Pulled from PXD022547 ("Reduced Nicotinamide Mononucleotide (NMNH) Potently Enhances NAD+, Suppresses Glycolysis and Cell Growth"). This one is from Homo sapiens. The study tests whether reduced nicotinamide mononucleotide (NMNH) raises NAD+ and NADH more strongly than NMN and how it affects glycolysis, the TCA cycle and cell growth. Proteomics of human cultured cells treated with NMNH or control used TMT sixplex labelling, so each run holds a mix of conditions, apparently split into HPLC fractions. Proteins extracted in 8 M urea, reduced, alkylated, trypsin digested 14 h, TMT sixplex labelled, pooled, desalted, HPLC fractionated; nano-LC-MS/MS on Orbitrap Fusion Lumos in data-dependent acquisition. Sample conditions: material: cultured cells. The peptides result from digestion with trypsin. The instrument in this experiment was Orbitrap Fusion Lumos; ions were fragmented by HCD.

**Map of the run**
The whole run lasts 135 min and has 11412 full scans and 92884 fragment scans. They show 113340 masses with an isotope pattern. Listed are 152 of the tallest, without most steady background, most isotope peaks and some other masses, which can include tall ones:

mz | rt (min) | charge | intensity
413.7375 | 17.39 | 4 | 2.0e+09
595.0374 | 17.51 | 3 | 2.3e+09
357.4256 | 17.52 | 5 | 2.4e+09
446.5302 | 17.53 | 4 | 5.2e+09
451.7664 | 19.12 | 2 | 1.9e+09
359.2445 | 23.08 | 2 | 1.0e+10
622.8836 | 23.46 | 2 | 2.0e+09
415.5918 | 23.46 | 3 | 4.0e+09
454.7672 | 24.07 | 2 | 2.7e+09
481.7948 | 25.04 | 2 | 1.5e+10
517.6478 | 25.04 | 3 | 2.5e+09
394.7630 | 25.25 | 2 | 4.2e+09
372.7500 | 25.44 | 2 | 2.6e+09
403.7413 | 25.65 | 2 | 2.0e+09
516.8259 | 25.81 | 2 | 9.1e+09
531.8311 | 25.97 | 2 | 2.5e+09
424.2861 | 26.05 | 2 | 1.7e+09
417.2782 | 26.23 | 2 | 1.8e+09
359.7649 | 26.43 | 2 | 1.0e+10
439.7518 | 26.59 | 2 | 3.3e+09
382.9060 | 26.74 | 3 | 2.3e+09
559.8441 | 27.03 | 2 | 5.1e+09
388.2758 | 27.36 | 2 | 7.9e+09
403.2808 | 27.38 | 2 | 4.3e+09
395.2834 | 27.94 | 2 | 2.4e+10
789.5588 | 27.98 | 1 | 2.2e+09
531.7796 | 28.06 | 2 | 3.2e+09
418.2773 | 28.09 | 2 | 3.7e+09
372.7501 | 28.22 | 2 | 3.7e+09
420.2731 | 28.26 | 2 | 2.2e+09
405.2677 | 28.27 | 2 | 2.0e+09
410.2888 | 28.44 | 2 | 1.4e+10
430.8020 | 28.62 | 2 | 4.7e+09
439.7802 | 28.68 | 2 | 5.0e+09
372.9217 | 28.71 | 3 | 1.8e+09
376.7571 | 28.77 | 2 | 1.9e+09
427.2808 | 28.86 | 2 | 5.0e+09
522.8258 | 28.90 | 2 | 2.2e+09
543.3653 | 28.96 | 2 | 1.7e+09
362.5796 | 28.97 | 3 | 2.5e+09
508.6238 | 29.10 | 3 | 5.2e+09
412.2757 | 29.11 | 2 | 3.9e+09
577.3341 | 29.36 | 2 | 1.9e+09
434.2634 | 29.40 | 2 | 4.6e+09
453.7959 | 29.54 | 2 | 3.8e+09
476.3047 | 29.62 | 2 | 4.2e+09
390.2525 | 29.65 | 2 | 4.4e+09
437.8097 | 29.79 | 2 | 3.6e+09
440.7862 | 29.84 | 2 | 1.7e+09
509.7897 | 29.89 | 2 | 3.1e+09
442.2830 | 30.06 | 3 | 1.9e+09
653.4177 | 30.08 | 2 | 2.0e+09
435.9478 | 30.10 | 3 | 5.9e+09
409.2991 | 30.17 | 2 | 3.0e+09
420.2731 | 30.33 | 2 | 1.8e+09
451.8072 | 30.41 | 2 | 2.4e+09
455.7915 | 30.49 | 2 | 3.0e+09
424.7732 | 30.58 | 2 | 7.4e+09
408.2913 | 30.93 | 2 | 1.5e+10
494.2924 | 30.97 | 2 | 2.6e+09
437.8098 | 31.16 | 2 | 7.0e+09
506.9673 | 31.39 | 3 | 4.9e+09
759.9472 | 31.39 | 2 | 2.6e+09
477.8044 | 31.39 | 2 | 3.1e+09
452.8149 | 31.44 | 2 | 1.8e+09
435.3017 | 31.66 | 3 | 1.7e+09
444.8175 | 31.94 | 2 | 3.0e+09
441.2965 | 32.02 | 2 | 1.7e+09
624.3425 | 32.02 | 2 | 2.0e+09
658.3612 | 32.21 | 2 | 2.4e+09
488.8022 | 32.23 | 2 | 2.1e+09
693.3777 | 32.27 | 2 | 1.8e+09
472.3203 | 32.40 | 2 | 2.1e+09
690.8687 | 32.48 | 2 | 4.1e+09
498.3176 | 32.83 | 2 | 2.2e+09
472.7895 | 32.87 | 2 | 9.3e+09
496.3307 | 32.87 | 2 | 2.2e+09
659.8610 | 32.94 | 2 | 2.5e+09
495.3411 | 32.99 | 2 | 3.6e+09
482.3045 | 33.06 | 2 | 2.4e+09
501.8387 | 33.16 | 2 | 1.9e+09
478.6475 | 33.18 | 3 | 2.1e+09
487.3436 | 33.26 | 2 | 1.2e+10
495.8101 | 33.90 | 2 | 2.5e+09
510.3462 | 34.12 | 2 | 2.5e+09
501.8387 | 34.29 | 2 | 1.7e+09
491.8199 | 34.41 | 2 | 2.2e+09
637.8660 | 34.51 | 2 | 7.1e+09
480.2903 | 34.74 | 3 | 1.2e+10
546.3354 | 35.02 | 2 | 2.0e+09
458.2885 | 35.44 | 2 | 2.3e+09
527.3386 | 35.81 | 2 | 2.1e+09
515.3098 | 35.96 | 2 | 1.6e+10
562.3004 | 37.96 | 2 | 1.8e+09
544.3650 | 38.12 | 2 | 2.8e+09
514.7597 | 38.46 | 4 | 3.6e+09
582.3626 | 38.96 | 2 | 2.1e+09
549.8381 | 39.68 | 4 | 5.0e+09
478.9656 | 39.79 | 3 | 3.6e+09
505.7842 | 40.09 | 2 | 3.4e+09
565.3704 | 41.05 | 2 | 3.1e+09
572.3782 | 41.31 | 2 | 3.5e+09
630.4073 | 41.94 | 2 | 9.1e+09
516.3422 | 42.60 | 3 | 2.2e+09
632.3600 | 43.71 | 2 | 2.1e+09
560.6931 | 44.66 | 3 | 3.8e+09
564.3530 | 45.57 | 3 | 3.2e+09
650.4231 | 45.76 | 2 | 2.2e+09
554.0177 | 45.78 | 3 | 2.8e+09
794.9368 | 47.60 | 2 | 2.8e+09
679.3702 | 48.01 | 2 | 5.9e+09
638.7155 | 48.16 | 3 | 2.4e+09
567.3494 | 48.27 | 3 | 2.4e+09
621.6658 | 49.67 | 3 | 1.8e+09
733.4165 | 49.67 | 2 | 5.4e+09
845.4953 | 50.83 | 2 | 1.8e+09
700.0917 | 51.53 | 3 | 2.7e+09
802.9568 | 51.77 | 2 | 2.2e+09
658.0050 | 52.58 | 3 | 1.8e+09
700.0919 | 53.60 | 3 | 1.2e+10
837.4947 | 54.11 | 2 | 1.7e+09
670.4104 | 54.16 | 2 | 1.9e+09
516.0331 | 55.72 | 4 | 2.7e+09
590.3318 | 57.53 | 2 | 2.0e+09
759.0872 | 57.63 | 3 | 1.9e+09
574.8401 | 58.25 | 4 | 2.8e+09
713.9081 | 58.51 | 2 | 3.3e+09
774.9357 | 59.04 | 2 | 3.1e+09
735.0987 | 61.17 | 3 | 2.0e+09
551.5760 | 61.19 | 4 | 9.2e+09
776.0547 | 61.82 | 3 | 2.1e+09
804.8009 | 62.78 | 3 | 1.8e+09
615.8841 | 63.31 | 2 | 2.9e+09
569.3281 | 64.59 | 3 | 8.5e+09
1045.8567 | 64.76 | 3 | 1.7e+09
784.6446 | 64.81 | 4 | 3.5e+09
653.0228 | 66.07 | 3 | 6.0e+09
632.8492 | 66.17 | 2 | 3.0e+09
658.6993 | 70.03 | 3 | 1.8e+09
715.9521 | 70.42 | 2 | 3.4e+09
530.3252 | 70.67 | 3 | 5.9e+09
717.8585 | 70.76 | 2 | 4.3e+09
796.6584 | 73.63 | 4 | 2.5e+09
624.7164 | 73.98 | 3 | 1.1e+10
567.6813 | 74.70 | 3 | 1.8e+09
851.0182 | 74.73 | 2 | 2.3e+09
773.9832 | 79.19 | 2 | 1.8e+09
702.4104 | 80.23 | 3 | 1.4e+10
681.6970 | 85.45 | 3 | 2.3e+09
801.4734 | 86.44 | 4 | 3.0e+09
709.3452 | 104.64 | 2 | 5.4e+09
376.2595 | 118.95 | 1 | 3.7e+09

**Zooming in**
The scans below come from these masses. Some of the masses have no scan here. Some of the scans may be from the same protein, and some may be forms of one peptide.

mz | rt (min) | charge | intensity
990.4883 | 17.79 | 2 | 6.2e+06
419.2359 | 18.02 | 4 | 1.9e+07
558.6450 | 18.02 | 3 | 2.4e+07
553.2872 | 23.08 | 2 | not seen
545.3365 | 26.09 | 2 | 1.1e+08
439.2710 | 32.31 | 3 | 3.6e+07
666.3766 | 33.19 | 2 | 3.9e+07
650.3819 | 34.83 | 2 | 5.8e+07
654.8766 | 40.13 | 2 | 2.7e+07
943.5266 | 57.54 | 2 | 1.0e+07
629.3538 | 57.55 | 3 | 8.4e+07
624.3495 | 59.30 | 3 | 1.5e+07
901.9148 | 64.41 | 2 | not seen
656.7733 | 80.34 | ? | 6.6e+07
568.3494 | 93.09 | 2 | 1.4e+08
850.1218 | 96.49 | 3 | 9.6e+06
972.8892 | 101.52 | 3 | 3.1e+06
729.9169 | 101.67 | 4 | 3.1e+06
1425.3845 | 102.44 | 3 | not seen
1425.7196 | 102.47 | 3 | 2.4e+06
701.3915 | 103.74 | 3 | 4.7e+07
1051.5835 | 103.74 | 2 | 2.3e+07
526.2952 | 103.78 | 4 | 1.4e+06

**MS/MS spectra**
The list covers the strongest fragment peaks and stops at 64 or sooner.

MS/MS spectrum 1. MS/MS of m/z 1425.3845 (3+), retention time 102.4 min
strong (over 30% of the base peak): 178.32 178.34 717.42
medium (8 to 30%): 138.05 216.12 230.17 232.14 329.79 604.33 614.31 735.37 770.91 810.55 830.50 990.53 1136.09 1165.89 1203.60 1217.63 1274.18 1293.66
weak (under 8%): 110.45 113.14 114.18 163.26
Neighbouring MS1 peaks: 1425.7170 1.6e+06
Fragment ions: {"y2 +GR": 232.14, "y21 2+": 1293.66, "b3 +[TMT6plex]-TC[Carbamidomethyl]L": 604.33, "b4 +L": 717.42, "b5 +I": 830.50, "b6 +C[Carbamidomethyl]": 990.53, "b15 2+": 1136.09, "b16 2+ +Y": 1217.63, "b17 2+ +I": 1274.18, "intact tag": 230.17}
Peptide: [TMT6plex]-TC[Carbamidomethyl]LLIC[Carbamidomethyl]YTTNAFPK[TMT6plex]EYIPTVFDNYSAQSAVDGR isolated at M+1, probability 90%

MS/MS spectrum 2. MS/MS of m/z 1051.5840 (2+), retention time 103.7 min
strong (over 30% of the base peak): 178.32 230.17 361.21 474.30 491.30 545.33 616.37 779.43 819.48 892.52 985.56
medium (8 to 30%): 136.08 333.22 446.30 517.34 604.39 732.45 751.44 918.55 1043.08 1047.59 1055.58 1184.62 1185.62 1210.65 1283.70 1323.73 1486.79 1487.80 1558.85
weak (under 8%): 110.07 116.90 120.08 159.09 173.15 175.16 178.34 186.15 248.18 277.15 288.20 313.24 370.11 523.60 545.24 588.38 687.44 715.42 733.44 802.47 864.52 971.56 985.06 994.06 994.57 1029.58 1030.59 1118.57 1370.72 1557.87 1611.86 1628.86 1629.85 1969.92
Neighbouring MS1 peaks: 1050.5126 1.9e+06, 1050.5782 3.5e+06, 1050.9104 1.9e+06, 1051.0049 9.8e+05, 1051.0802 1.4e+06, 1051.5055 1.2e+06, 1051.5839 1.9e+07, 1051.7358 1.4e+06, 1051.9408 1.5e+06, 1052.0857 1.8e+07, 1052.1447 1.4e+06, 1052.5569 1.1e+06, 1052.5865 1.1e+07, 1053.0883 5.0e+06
Fragment ions: {"y2 +K[TMT6plex]D": 491.30, "y3 +L": 604.39, "y4 +Q": 732.45, "y5 +S": 819.48, "y6 +V": 918.55, "y7 +E": 1047.59, "y8 +Y": 1210.65, "y9 +L": 1323.73, "y10 +Y": 1486.79, "y12 +AA": 1628.86, "b1 +[TMT6plex]-M": 361.21, "b2 +L": 474.30, "b3 +A": 545.33, "b4 +A": 616.37, "b5 +Y": 779.43, "b6 +L": 892.52, "b7 +Y": 1055.58, "b8 +E": 1184.62, "b9 +V": 1283.70, "b10 +S": 1370.72, "b12 +QL": 1611.86, "b13 2+ +K[TMT6plex]": 985.06, "y4-NH3": 715.42, "y7-H2O": 1029.58, "a1": 333.22, "a2": 446.30, "a3": 517.34, "a4": 588.38, "a5": 751.44, "a6": 864.52, "prec-NH3 2+": 1043.08, "YL internal": 277.15, "immonium Y": 136.08, "intact tag": 230.17, "y7-H2O M+1": 1030.59, "b8 M+1": 1185.62, "y10 M+1": 1487.80, "y12 M+1": 1629.85}
Peptide: [TMT6plex]-MLAAYLYEVSQLK[TMT6plex]D, probability 99%

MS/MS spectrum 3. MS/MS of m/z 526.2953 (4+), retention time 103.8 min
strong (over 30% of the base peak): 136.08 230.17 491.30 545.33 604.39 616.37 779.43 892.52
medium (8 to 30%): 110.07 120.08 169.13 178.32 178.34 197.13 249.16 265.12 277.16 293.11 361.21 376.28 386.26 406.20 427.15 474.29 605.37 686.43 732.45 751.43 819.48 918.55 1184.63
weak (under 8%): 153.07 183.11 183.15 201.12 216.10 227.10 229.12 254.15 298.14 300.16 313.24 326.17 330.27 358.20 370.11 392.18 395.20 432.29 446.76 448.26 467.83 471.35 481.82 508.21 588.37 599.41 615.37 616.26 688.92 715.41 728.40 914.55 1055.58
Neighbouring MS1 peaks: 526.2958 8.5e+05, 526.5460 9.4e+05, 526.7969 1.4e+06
The same neutral mass as scan 2, in a different charge state and at about the same time. The peaks in common include scan 2's b6, b7, b8, y2, y3, y4, y5 and y6.
Fragment ions: {"y2 +K[TMT6plex]D": 491.30, "y3 +L": 604.39, "y4 +Q": 732.45, "y5 +S": 819.48, "y6 +V": 918.55, "b1 +[TMT6plex]-M": 361.21, "b2 +L": 474.29, "b3 +A": 545.33, "b4 +A": 616.37, "b5 +Y": 779.43, "b6 +L": 892.52, "b7 +Y": 1055.58, "b8 +E": 1184.63, "y4-NH3": 715.41, "a4": 588.37, "a5": 751.43, "EV-CO internal": 201.12, "SQ internal": 216.10, "EV internal": 229.12, "YL-CO internal": 249.16, "YE-CO internal": 265.12, "YL internal": 277.16, "YE internal": 293.11, "YEV internal": 392.18, "LYE internal": 406.20, "LK[TMT6plex] internal": 471.35, "QLK[TMT6plex] internal": 599.41, "immonium Y": 136.08, "intact tag": 230.17}
Peptide: [TMT6plex]-MLAAYLYEVSQLK[TMT6plex]D, probability 99%

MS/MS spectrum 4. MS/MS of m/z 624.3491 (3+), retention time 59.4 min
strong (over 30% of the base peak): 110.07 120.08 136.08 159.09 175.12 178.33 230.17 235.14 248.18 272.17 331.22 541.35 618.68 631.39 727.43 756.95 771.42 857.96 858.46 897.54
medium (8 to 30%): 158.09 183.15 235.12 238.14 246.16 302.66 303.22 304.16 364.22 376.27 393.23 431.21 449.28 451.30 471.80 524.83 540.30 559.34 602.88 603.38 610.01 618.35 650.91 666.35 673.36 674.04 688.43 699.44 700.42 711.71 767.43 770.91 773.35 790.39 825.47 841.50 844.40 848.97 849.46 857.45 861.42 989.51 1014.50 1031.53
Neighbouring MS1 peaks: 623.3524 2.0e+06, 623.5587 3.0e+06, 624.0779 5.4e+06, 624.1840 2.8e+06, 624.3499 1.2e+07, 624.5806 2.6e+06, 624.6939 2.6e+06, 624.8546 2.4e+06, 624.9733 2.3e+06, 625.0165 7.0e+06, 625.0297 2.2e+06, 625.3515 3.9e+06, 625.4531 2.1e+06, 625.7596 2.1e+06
Fragment ions: {"y1 +R": 175.12, "y4 2+ +GSR": 238.14, "y5 2+ +E": 302.66, "y7 +GE": 790.39, "y8 +A": 861.42, "y8 2+": 431.21, "y10 +GL": 1031.53, "y14 2+": 770.91, "b1 +[TMT6plex]-T": 331.22, "b3 +PL": 541.35, "b4 +W": 727.43, "b6 +IG": 897.54, "b14 2+": 848.97, "y1-NH3": 158.09, "y7-NH3": 773.35, "y8-NH3": 844.40, "y10-NH3": 1014.50, "a1": 303.22, "a4": 699.44, "prec-H2O 3+": 618.35, "prec-NH3 3+": 618.68, "immonium W": 159.09, "intact tag": 230.17}
Peptide: [TMT6plex]-TPLWIGLAGEEGSRR, probability 98%

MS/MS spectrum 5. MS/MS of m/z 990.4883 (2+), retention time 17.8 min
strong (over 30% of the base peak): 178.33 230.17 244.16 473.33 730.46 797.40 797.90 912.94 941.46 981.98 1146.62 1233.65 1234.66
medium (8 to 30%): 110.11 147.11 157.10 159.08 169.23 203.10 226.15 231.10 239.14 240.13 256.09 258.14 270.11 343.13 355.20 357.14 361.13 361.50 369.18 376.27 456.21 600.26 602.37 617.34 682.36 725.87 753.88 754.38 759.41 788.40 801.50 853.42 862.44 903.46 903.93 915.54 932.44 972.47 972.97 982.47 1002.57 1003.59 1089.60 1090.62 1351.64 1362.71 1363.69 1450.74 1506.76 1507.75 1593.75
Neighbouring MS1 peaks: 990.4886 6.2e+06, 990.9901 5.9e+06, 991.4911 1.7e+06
Fragment ions: none made
Peptide: no peptide assigned

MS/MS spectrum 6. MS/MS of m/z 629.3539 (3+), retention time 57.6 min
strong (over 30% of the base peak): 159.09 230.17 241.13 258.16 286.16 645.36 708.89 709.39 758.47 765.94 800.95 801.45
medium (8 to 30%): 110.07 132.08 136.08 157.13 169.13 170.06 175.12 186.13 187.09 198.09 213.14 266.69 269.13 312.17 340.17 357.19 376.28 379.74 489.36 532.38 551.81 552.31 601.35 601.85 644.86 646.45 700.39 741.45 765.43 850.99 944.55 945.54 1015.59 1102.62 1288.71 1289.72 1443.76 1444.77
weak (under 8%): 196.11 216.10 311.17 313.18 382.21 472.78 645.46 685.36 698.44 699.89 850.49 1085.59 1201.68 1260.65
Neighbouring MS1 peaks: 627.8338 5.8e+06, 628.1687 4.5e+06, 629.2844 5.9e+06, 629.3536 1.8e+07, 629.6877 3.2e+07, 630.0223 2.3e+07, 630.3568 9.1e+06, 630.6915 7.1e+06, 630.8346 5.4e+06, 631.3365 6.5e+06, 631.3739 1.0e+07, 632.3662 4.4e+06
Fragment ions: {"y1 +R": 175.12, "y2 +K[TMT6plex]": 532.38, "y2 2+": 266.69, "y4 +PE": 758.47, "y4 2+": 379.74, "y5 +W": 944.55, "y5 2+": 472.78, "y6 +A": 1015.59, "y7 +S": 1102.62, "y7 2+": 551.81, "y8 +V": 1201.68, "y8 2+": 601.35, "y9 +S": 1288.71, "y9 2+": 644.86, "y10 2+ +Q": 708.89, "y11 2+ +I": 765.43, "y12 2+ +A": 800.95, "y13 2+ +V": 850.49, "b2 +WV": 286.16, "b3 +A": 357.19, "b6 +IQS": 685.36, "y4-NH3": 741.45, "y7-NH3": 1085.59, "y10-H2O 2+": 699.89, "y10-NH3 2+": 700.39, "a2": 258.16, "QS-H2O internal": 198.09, "QS internal": 216.10, "AIQ internal": 313.18, "immonium W": 159.09, "intact tag": 230.17, "y7 2+ M+1": 552.31, "y8 2+ M+1": 601.85, "y9 2+ M+1": 645.36, "y10 2+ M+1": 709.39, "y13 2+ M+1": 850.99, "y9 M+1": 1289.72}
Peptide: WVAIQSVSAWPEK[TMT6plex]R, probability 99%

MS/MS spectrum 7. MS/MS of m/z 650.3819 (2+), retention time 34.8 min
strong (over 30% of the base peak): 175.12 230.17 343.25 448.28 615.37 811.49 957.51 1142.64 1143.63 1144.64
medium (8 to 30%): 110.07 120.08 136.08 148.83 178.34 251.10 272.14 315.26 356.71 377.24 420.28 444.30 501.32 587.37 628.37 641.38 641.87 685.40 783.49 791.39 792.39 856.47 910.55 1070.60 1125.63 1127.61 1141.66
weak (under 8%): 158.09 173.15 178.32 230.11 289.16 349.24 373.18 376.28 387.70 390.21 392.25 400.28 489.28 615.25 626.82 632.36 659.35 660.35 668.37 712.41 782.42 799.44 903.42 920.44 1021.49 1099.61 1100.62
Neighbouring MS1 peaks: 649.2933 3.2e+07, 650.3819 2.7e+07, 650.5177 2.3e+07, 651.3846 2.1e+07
Fragment ions: {"y1 +R": 175.12, "y2 +N": 289.16, "y3 +T": 390.21, "y4 +V": 489.28, "y6 +PV": 685.40, "y7 +N": 799.44, "y8 +G": 856.47, "y9 +T": 957.51, "b1 +[TMT6plex]-I": 343.25, "b2 +T": 444.30, "b3 +G": 501.32, "b4 +N": 615.37, "b5 +P": 712.41, "b6 +V": 811.49, "b7 +V": 910.55, "y1-NH3": 158.09, "y2-NH3": 272.14, "y3-NH3": 373.18, "y6-NH3": 668.37, "y7-NH3": 782.42, "a1": 315.26, "a4": 587.37, "a6": 783.49, "prec-H2O 2+": 641.38, "prec-NH3 2+": 641.87, "intact tag": 230.17}
Peptide: [TMT6plex]-ITGNPVVTNR, probability 99%

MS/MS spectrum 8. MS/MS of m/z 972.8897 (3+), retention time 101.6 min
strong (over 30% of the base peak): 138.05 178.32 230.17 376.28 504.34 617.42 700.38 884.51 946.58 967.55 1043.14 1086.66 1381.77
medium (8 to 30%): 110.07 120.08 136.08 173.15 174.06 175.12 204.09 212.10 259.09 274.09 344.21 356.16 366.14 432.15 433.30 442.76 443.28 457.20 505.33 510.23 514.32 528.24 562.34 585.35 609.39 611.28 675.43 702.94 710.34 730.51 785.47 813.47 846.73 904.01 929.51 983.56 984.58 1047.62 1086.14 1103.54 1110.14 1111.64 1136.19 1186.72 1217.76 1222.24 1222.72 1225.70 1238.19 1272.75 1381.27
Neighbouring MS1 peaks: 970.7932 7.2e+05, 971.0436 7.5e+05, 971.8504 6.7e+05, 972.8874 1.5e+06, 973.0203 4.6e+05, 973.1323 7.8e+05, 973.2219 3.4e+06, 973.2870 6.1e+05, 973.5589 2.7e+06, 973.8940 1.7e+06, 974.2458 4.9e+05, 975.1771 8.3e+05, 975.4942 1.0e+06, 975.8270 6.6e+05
Fragment ions: {"y1 +K[TMT6plex]": 376.28, "y2 +G": 433.30, "y3 +E": 562.34, "y4 +L": 675.43, "y7 +ANK[TMT6plex]": 1217.76, "y7 2+": 609.39, "y13 2+": 967.55, "b1 +[TMT6plex]-N": 344.21, "b2 +V": 443.28, "b3 +A": 514.32, "b4 +A": 585.35, "b5 +D": 700.38, "b6 +I": 813.47, "b7 +A": 884.51, "b8 +V": 983.56, "b9 +Q": 1111.64, "intact tag": 230.17}
Peptide: [TMT6plex]-NVAADIAVQLC[Carbamidomethyl]ESVANK[TMT6plex]LEGK[TMT6plex], probability 99%

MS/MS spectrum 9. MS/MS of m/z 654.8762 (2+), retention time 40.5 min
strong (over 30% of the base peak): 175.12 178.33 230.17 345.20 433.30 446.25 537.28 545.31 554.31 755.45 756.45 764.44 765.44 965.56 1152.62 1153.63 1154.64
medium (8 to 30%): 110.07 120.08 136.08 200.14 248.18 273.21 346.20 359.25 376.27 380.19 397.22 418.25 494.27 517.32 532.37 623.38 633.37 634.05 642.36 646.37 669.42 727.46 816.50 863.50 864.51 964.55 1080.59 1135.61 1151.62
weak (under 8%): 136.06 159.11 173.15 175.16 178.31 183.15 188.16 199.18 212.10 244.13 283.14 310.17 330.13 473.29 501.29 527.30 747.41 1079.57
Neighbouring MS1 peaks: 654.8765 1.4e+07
Fragment ions: {"y1 +R": 175.12, "y6": 554.31, "y8 +PL": 764.44, "y9 +V": 863.50, "y10 +T": 964.55, "b1 +[TMT6plex]-D": 345.20, "b2 +T": 446.25, "b3 +V": 545.31, "b4 +P": 642.36, "b5 +L": 755.45, "y6-NH3": 537.28, "y8-NH3": 747.41, "b3-H2O": 527.30, "a2": 418.25, "a3": 517.32, "a5": 727.46, "PGG internal": 212.10, "PPGGA internal": 380.19, "intact tag": 230.17}
Peptide: [TMT6plex]-DTVPLPPGGAR, probability 99%

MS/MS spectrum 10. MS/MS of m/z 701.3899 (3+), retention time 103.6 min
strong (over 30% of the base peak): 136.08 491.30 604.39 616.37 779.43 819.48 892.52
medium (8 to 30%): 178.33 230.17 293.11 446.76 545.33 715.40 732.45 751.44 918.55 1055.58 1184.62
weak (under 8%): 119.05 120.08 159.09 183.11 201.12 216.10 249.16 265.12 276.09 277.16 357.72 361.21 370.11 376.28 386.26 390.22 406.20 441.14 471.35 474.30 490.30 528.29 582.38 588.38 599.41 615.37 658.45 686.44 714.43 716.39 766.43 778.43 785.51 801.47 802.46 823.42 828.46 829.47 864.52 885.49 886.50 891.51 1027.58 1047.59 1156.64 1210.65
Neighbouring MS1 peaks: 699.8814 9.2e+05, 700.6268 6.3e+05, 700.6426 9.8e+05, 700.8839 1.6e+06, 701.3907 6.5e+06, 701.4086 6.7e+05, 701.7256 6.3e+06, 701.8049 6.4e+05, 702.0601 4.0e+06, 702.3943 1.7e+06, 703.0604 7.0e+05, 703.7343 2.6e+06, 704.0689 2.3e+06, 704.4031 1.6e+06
Same neutral mass as scan 3, at another charge and at about the same time. Shared peaks include scan 3's b6, b7, b8, y2, y3, y4, y5 and y6.
Fragment ions: {"y2 +K[TMT6plex]D": 491.30, "y3 +L": 604.39, "y4 +Q": 732.45, "y5 +S": 819.48, "y6 +V": 918.55, "y7 +E": 1047.59, "y8 +Y": 1210.65, "b1 +[TMT6plex]-M": 361.21, "b2 +L": 474.30, "b3 +A": 545.33, "b4 +A": 616.37, "b5 +Y": 779.43, "b6 +L": 892.52, "b7 +Y": 1055.58, "b8 +E": 1184.62, "y4-H2O": 714.43, "y4-H2O 2+": 357.72, "y5-H2O": 801.47, "y5-NH3": 802.46, "a4": 588.38, "a5": 751.44, "a6": 864.52, "a7": 1027.58, "SQ internal": 216.10, "YL-CO internal": 249.16, "YE-CO internal": 265.12, "YL internal": 277.16, "YE internal": 293.11, "LYE internal": 406.20, "LK[TMT6plex] internal": 471.35, "QLK[TMT6plex] internal": 599.41, "SQLK[TMT6plex] internal": 686.44, "immonium Y": 136.08, "intact tag": 230.17}
Peptide: [TMT6plex]-MLAAYLYEVSQLK[TMT6plex]D, probability 99%

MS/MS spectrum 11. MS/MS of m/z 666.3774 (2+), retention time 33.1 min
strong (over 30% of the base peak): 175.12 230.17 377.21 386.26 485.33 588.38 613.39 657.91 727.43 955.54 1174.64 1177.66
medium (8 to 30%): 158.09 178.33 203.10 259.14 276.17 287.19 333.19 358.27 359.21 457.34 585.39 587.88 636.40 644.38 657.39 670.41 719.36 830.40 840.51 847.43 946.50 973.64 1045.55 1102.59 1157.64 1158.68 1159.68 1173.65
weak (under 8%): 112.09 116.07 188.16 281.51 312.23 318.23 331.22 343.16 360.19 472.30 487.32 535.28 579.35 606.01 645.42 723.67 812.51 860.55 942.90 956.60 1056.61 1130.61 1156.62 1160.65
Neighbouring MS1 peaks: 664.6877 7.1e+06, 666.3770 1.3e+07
Fragment ions: {"y1 +R": 175.12, "y2 +T": 276.17, "y3 +T": 377.21, "y7": 719.36, "y7 2+": 360.19, "y8 +Q": 847.43, "y9 +V": 946.50, "y10 +V": 1045.55, "b1 +[TMT6plex]-G": 287.19, "b2 +V": 386.26, "b3 +V": 485.33, "b4 +Q": 613.39, "b5 +G": 670.41, "b6 +G": 727.43, "b7 +L": 840.51, "b8 +D": 955.54, "b10 +TT": 1157.64, "y1-NH3": 158.09, "y2-NH3": 259.14, "y8-NH3": 830.40, "a2": 358.27, "a3": 457.34, "a4": 585.39, "a7": 812.51, "TT internal": 203.10, "GGLD internal": 343.16, "immonium R-NH3": 112.09, "intact tag": 230.17}
Peptide: [TMT6plex]-GVVQGGLDTTR, probability 99%

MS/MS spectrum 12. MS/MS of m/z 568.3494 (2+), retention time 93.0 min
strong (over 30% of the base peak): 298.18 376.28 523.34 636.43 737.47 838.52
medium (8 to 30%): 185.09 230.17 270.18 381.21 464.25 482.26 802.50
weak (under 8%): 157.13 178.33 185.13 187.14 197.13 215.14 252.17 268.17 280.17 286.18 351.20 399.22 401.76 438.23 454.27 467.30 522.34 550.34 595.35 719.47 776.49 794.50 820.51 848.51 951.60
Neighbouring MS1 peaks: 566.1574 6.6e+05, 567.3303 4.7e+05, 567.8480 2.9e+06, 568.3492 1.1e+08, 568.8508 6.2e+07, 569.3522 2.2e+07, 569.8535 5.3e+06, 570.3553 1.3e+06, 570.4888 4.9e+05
Fragment ions: {"y1 +K[TMT6plex]": 376.28, "y2 +F": 523.34, "y3 +L": 636.43, "y4 +T": 737.47, "y5 +T": 838.52, "y6 +L": 951.60, "b2 +[Acetyl]-AA": 185.09, "b3 +L": 298.18, "b4 +T": 399.22, "y4-H2O": 719.47, "y5-H2O": 820.51, "y6-H2O 2+": 467.30, "b3-H2O": 280.17, "b4-H2O": 381.21, "b5-H2O": 482.26, "b6-H2O": 595.35, "a3": 270.18, "AL-CO internal": 157.13, "AL internal": 185.13, "LT-CO internal": 187.14, "LT-H2O internal": 197.13, "LT internal": 215.14, "ALT-H2O internal": 268.17, "ALT internal": 286.18, "intact tag": 230.17}
Peptide: [Acetyl]-AALTTLFK[TMT6plex], probability 99%

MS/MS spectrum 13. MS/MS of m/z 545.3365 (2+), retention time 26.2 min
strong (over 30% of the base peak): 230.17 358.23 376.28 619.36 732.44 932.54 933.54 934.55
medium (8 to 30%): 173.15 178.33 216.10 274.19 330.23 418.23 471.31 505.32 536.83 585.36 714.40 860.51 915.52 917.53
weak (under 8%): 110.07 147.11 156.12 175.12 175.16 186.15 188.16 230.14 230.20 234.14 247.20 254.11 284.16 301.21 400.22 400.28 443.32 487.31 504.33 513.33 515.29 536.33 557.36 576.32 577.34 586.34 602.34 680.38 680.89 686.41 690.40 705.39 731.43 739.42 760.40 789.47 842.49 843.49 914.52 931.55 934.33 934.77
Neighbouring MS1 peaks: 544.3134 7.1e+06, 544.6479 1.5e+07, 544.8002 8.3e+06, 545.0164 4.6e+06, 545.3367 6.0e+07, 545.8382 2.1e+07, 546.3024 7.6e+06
Fragment ions: {"y1 +K[TMT6plex]": 376.28, "y4 +GAD": 619.36, "y5 +A": 690.40, "y6 +V": 789.47, "b1 +[TMT6plex]-A": 301.21, "b2 +V": 400.28, "b3 +A": 471.31, "b6 +GAD": 714.40, "y4-NH3": 602.34, "a3": 443.32, "a6": 686.41, "prec-H2O 2+": 536.33, "prec-NH3 2+": 536.83, "intact tag": 230.17}
Peptide: [TMT6plex]-AVAGADK[TMT6plex], probability 85%

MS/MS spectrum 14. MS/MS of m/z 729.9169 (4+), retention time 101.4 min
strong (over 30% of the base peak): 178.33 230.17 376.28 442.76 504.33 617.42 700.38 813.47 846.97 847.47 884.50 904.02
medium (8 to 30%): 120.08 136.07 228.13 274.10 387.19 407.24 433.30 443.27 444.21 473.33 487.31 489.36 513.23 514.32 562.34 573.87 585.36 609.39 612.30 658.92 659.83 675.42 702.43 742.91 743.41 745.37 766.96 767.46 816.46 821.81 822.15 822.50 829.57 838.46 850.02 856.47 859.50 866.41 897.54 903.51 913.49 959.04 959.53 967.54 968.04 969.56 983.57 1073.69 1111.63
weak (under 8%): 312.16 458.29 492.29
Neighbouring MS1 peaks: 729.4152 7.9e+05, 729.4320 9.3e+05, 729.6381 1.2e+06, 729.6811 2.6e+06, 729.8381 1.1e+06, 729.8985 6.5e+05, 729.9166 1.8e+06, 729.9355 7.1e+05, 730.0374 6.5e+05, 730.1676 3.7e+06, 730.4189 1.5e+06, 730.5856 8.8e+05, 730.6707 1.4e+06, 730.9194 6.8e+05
Same neutral mass as scan 8, in a different charge state and at about the same time. The peaks in common include that scan's b8, b9, y1, y2, y3, y4, y7 2+ and y13 2+.
Fragment ions: {"y1 +K[TMT6plex]": 376.28, "y2 +G": 433.30, "y3 +E": 562.34, "y4 +L": 675.42, "y6 2+ +NK[TMT6plex]": 573.87, "y7 2+ +A": 609.39, "y8 2+ +V": 658.92, "y9 2+ +S": 702.43, "y10 2+ +E": 766.96, "y11 2+ +C[Carbamidomethyl]": 846.97, "y12 2+ +L": 903.51, "y13 2+ +Q": 967.54, "b3 +[TMT6plex]-NVA": 514.32, "b4 +A": 585.36, "b5 +D": 700.38, "b6 +I": 813.47, "b7 +A": 884.50, "b8 +V": 983.57, "b9 +Q": 1111.63, "y11-NH3 2+": 838.46, "VQ internal": 228.13, "ESVA internal": 387.19, "intact tag": 230.17, "y10 2+ M+1": 767.46, "y11 2+ M+1": 847.47, "y12 2+ M+1": 904.02, "y13 2+ M+1": 968.04}
Peptide: [TMT6plex]-NVAADIAVQLC[Carbamidomethyl]ESVANK[TMT6plex]LEGK[TMT6plex], probability 99%

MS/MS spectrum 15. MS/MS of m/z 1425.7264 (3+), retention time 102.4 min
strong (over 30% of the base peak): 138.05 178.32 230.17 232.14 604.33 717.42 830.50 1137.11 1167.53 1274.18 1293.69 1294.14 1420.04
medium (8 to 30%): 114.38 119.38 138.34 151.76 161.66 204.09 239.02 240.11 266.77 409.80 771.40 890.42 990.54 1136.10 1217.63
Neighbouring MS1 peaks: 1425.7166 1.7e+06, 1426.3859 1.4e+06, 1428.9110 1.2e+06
Fragment ions: {"y2 +GR": 232.14, "y9": 890.42, "y11 +NY": 1167.53, "b3 +[TMT6plex]-TC[Carbamidomethyl]L": 604.33, "b4 +L": 717.42, "b5 +I": 830.50, "b6 +C[Carbamidomethyl]": 990.54, "b15 2+": 1136.10, "b16 2+ +Y": 1217.63, "b17 2+ +I": 1274.18, "intact tag": 230.17}
Peptide: [TMT6plex]-TC[Carbamidomethyl]LLIC[Carbamidomethyl]YTTNAFPK[TMT6plex]EYIPTVFDNYSAQSAVDGR isolated at M+2, probability 90%

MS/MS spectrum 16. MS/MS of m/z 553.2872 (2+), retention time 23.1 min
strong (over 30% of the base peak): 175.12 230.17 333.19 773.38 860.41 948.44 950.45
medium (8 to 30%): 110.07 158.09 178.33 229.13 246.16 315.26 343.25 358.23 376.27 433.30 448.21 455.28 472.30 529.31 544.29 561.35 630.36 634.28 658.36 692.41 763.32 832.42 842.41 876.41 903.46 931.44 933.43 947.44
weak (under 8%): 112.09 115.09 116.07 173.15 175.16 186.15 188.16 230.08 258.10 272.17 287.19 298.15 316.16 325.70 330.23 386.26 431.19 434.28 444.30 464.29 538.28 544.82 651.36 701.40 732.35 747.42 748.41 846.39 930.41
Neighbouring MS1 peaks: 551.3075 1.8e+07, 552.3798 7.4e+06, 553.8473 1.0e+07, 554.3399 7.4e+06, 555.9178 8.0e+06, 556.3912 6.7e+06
Fragment ions: {"y1 +R": 175.12, "y2 +A": 246.16, "y3 +S": 333.19, "y4 +D": 448.21, "y6 +GE": 634.28, "y7 +E": 763.32, "b1 +[TMT6plex]-L": 343.25, "b2 +E": 472.30, "b3 +G": 529.31, "b4 +E": 658.36, "b5 +D": 773.38, "b6 +S": 860.41, "y1-NH3": 158.09, "y2-NH3": 229.13, "y3-NH3": 316.16, "y4-NH3": 431.19, "b6-H2O": 842.41, "a1": 315.26, "a2": 444.30, "a4": 630.36, "a6": 832.42, "immonium R-NH3": 112.09, "intact tag": 230.17}
Peptide: [TMT6plex]-LEGEDSAR, probability 99%

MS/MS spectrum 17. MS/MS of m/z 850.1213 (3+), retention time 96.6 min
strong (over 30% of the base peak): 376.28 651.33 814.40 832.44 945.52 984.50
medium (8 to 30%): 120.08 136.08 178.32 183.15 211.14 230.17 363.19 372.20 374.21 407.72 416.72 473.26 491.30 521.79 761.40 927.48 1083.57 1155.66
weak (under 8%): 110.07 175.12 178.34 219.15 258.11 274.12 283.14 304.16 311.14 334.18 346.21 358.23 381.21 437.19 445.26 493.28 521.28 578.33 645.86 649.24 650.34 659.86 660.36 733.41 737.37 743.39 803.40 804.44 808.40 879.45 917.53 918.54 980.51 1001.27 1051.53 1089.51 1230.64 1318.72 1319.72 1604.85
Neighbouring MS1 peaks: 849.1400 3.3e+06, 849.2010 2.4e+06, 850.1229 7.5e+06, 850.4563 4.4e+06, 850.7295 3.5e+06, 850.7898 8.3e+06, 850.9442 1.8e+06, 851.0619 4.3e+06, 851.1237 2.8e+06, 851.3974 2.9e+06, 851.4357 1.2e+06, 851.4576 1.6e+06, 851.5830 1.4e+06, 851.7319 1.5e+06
Fragment ions: {"y1 +K[TMT6plex]": 376.28, "y2 +D": 491.30, "y3 +C[Carbamidomethyl]": 651.33, "y4 +Y": 814.40, "y5 +L": 927.48, "y6 +G": 984.50, "y7 +V": 1083.57, "y8 +F": 1230.64, "b1 +[TMT6plex]-Q": 358.23, "b2 +S": 445.26, "b5 +GGT": 660.36, "b6 +T": 761.40, "b7 +A": 832.44, "b8 +L": 945.52, "b10 +PL": 1155.66, "b11 +Y": 1318.72, "b6-H2O": 743.39, "b14-NH3": 1604.85, "a6": 733.41, "a7": 804.44, "a8": 917.53, "LP-CO internal": 183.15, "LP internal": 211.14, "YF-CO internal": 283.14, "FVG internal": 304.16, "YF internal": 311.14, "GLY internal": 334.18, "PLY internal": 374.21, "LYC[Carbamidomethyl] internal": 437.19, "PLYF internal": 521.28, "immonium F": 120.08, "immonium Y": 136.08, "intact tag": 230.17, "b11 M+1": 1319.72}
Peptide: [TMT6plex]-QSGGTTALPLYFVGLYC[Carbamidomethyl]DK[TMT6plex], probability 99%

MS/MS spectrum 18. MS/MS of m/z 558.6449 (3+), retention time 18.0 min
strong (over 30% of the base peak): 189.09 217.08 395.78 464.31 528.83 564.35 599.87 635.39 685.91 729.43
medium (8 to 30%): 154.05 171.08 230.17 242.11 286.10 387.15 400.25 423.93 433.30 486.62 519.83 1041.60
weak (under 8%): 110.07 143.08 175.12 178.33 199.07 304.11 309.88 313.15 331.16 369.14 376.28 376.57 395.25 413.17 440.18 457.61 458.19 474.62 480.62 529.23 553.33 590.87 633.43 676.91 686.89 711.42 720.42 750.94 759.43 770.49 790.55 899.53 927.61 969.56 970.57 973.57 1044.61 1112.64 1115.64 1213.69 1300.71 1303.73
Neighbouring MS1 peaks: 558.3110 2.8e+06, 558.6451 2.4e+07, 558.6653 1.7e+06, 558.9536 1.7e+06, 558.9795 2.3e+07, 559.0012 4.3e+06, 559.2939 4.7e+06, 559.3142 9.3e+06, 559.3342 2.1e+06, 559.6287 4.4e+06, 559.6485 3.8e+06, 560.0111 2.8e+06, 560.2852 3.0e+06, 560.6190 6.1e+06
Fragment ions: {"y1 +K[TMT6plex]": 376.28, "y2 +G": 433.30, "y3 +K[TMT6plex]": 790.55, "y3 2+": 395.78, "y4 +H": 927.61, "y4 2+": 464.31, "y5 2+ +E": 528.83, "y6 2+ +A": 564.35, "y7 2+ +A": 599.87, "y8 2+ +A": 635.39, "y9 2+ +T": 685.91, "y9 3+": 457.61, "y10 2+ +S": 729.43, "y10 3+": 486.62, "b2 +SE": 217.08, "b3 +S": 304.11, "y5-H2O 2+": 519.83, "y7-H2O 2+": 590.87, "y9-H2O 2+": 676.91, "y10-H2O 2+": 720.42, "b2-H2O": 199.07, "b3-H2O": 286.10, "b4-H2O": 387.15, "b5-H2O": 458.19, "b6-H2O": 529.23, "a2": 189.09, "AA internal": 143.08, "STAA internal": 331.16, "immonium H": 110.07, "intact tag": 230.17}
Peptide: SESTAAAEHK[TMT6plex]GK[TMT6plex], probability 99%

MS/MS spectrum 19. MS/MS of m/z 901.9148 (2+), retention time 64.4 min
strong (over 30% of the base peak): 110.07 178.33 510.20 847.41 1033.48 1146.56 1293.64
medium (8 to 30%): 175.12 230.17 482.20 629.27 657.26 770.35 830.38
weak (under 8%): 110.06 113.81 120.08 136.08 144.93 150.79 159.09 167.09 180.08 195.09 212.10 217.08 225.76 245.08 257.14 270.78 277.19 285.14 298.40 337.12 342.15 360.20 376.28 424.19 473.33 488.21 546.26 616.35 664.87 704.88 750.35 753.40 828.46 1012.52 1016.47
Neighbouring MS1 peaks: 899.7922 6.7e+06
Fragment ions: {"y1 +R": 175.12, "y3 +NA": 360.20, "y5 +GE": 546.26, "y7 +GF": 750.35, "y8 +P": 847.41, "y9 +W": 1033.48, "y10 +L": 1146.56, "y11 +F": 1293.64, "b2 +DE": 245.08, "b5 +AGH": 510.20, "b6 +F": 657.26, "b7 +L": 770.35, "y8-NH3": 830.38, "y9-NH3": 1016.47, "a2": 217.08, "a5": 482.20, "a6": 629.27, "GH-CO internal": 167.09, "GH internal": 195.09, "HF-CO internal": 257.14, "HF internal": 285.14, "GHF internal": 342.15, "PGFGE internal": 488.21, "immonium H": 110.07, "immonium F": 120.08, "immonium W": 159.09}
Peptide: DEAGHFLWPGFGENAR, probability 99%

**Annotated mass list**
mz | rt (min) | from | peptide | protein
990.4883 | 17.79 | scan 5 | no label | -
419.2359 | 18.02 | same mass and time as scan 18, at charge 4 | SESTAAAEHK[TMT6plex]GK[TMT6plex] | PCK2
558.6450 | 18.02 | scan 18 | SESTAAAEHK[TMT6plex]GK[TMT6plex] | PCK2
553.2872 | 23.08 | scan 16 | [TMT6plex]-LEGEDSAR | PCK2
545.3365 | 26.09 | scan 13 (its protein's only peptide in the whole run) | [TMT6plex]-AVAGADK[TMT6plex] | ERF (rests on one peptide)
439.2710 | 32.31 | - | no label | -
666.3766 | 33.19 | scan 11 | [TMT6plex]-GVVQGGLDTTR | PLIN4
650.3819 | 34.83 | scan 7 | [TMT6plex]-ITGNPVVTNR | MOV10
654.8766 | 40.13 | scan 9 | [TMT6plex]-DTVPLPPGGAR | PCK2
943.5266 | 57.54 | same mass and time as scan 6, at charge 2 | WVAIQSVSAWPEK[TMT6plex]R | CNDP2
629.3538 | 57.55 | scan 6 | WVAIQSVSAWPEK[TMT6plex]R | CNDP2
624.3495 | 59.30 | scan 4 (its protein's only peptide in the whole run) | [TMT6plex]-TPLWIGLAGEEGSRR | MRC2 (rests on one peptide)
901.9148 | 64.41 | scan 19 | DEAGHFLWPGFGENAR | PCK2
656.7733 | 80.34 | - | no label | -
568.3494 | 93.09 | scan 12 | [Acetyl]-AALTTLFK[TMT6plex] | CNDP2
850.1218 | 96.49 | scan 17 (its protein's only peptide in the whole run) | [TMT6plex]-QSGGTTALPLYFVGLYC[Carbamidomethyl]DK[TMT6plex] | MRPL44 (rests on one peptide)
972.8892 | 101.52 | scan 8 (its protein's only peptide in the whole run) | [TMT6plex]-NVAADIAVQLC[Carbamidomethyl]ESVANK[TMT6plex]LEGK[TMT6plex] | SRPRA (rests on one peptide)
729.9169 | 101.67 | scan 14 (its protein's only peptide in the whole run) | [TMT6plex]-NVAADIAVQLC[Carbamidomethyl]ESVANK[TMT6plex]LEGK[TMT6plex] | SRPRA (rests on one peptide)
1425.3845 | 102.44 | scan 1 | [TMT6plex]-TC[Carbamidomethyl]LLIC[Carbamidomethyl]YTTNAFPK[TMT6plex]EYIPTVFDNYSAQSAVDGR isolated at M+1 | RHOG
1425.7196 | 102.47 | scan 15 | [TMT6plex]-TC[Carbamidomethyl]LLIC[Carbamidomethyl]YTTNAFPK[TMT6plex]EYIPTVFDNYSAQSAVDGR isolated at M+2 | RHOG
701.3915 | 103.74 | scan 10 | [TMT6plex]-MLAAYLYEVSQLK[TMT6plex]D | CNDP2
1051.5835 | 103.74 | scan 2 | [TMT6plex]-MLAAYLYEVSQLK[TMT6plex]D | CNDP2
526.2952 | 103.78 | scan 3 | [TMT6plex]-MLAAYLYEVSQLK[TMT6plex]D | CNDP2

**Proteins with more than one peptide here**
- Scans 2, 3, 6, 10 and 12: 3 peptides of Cytosolic non-specific dipeptidase (CNDP2, Q96KP4). These scans cover residues 2-9, 25-38 and 462-475 of its 475 residues.
- Scans 9, 16, 18 and 19: 4 peptides of Phosphoenolpyruvate carboxykinase [GTP], mitochondrial (PCK2, Q16822). These scans cover residues 118-128, 480-491, 538-553 and 562-569 of its 640 residues.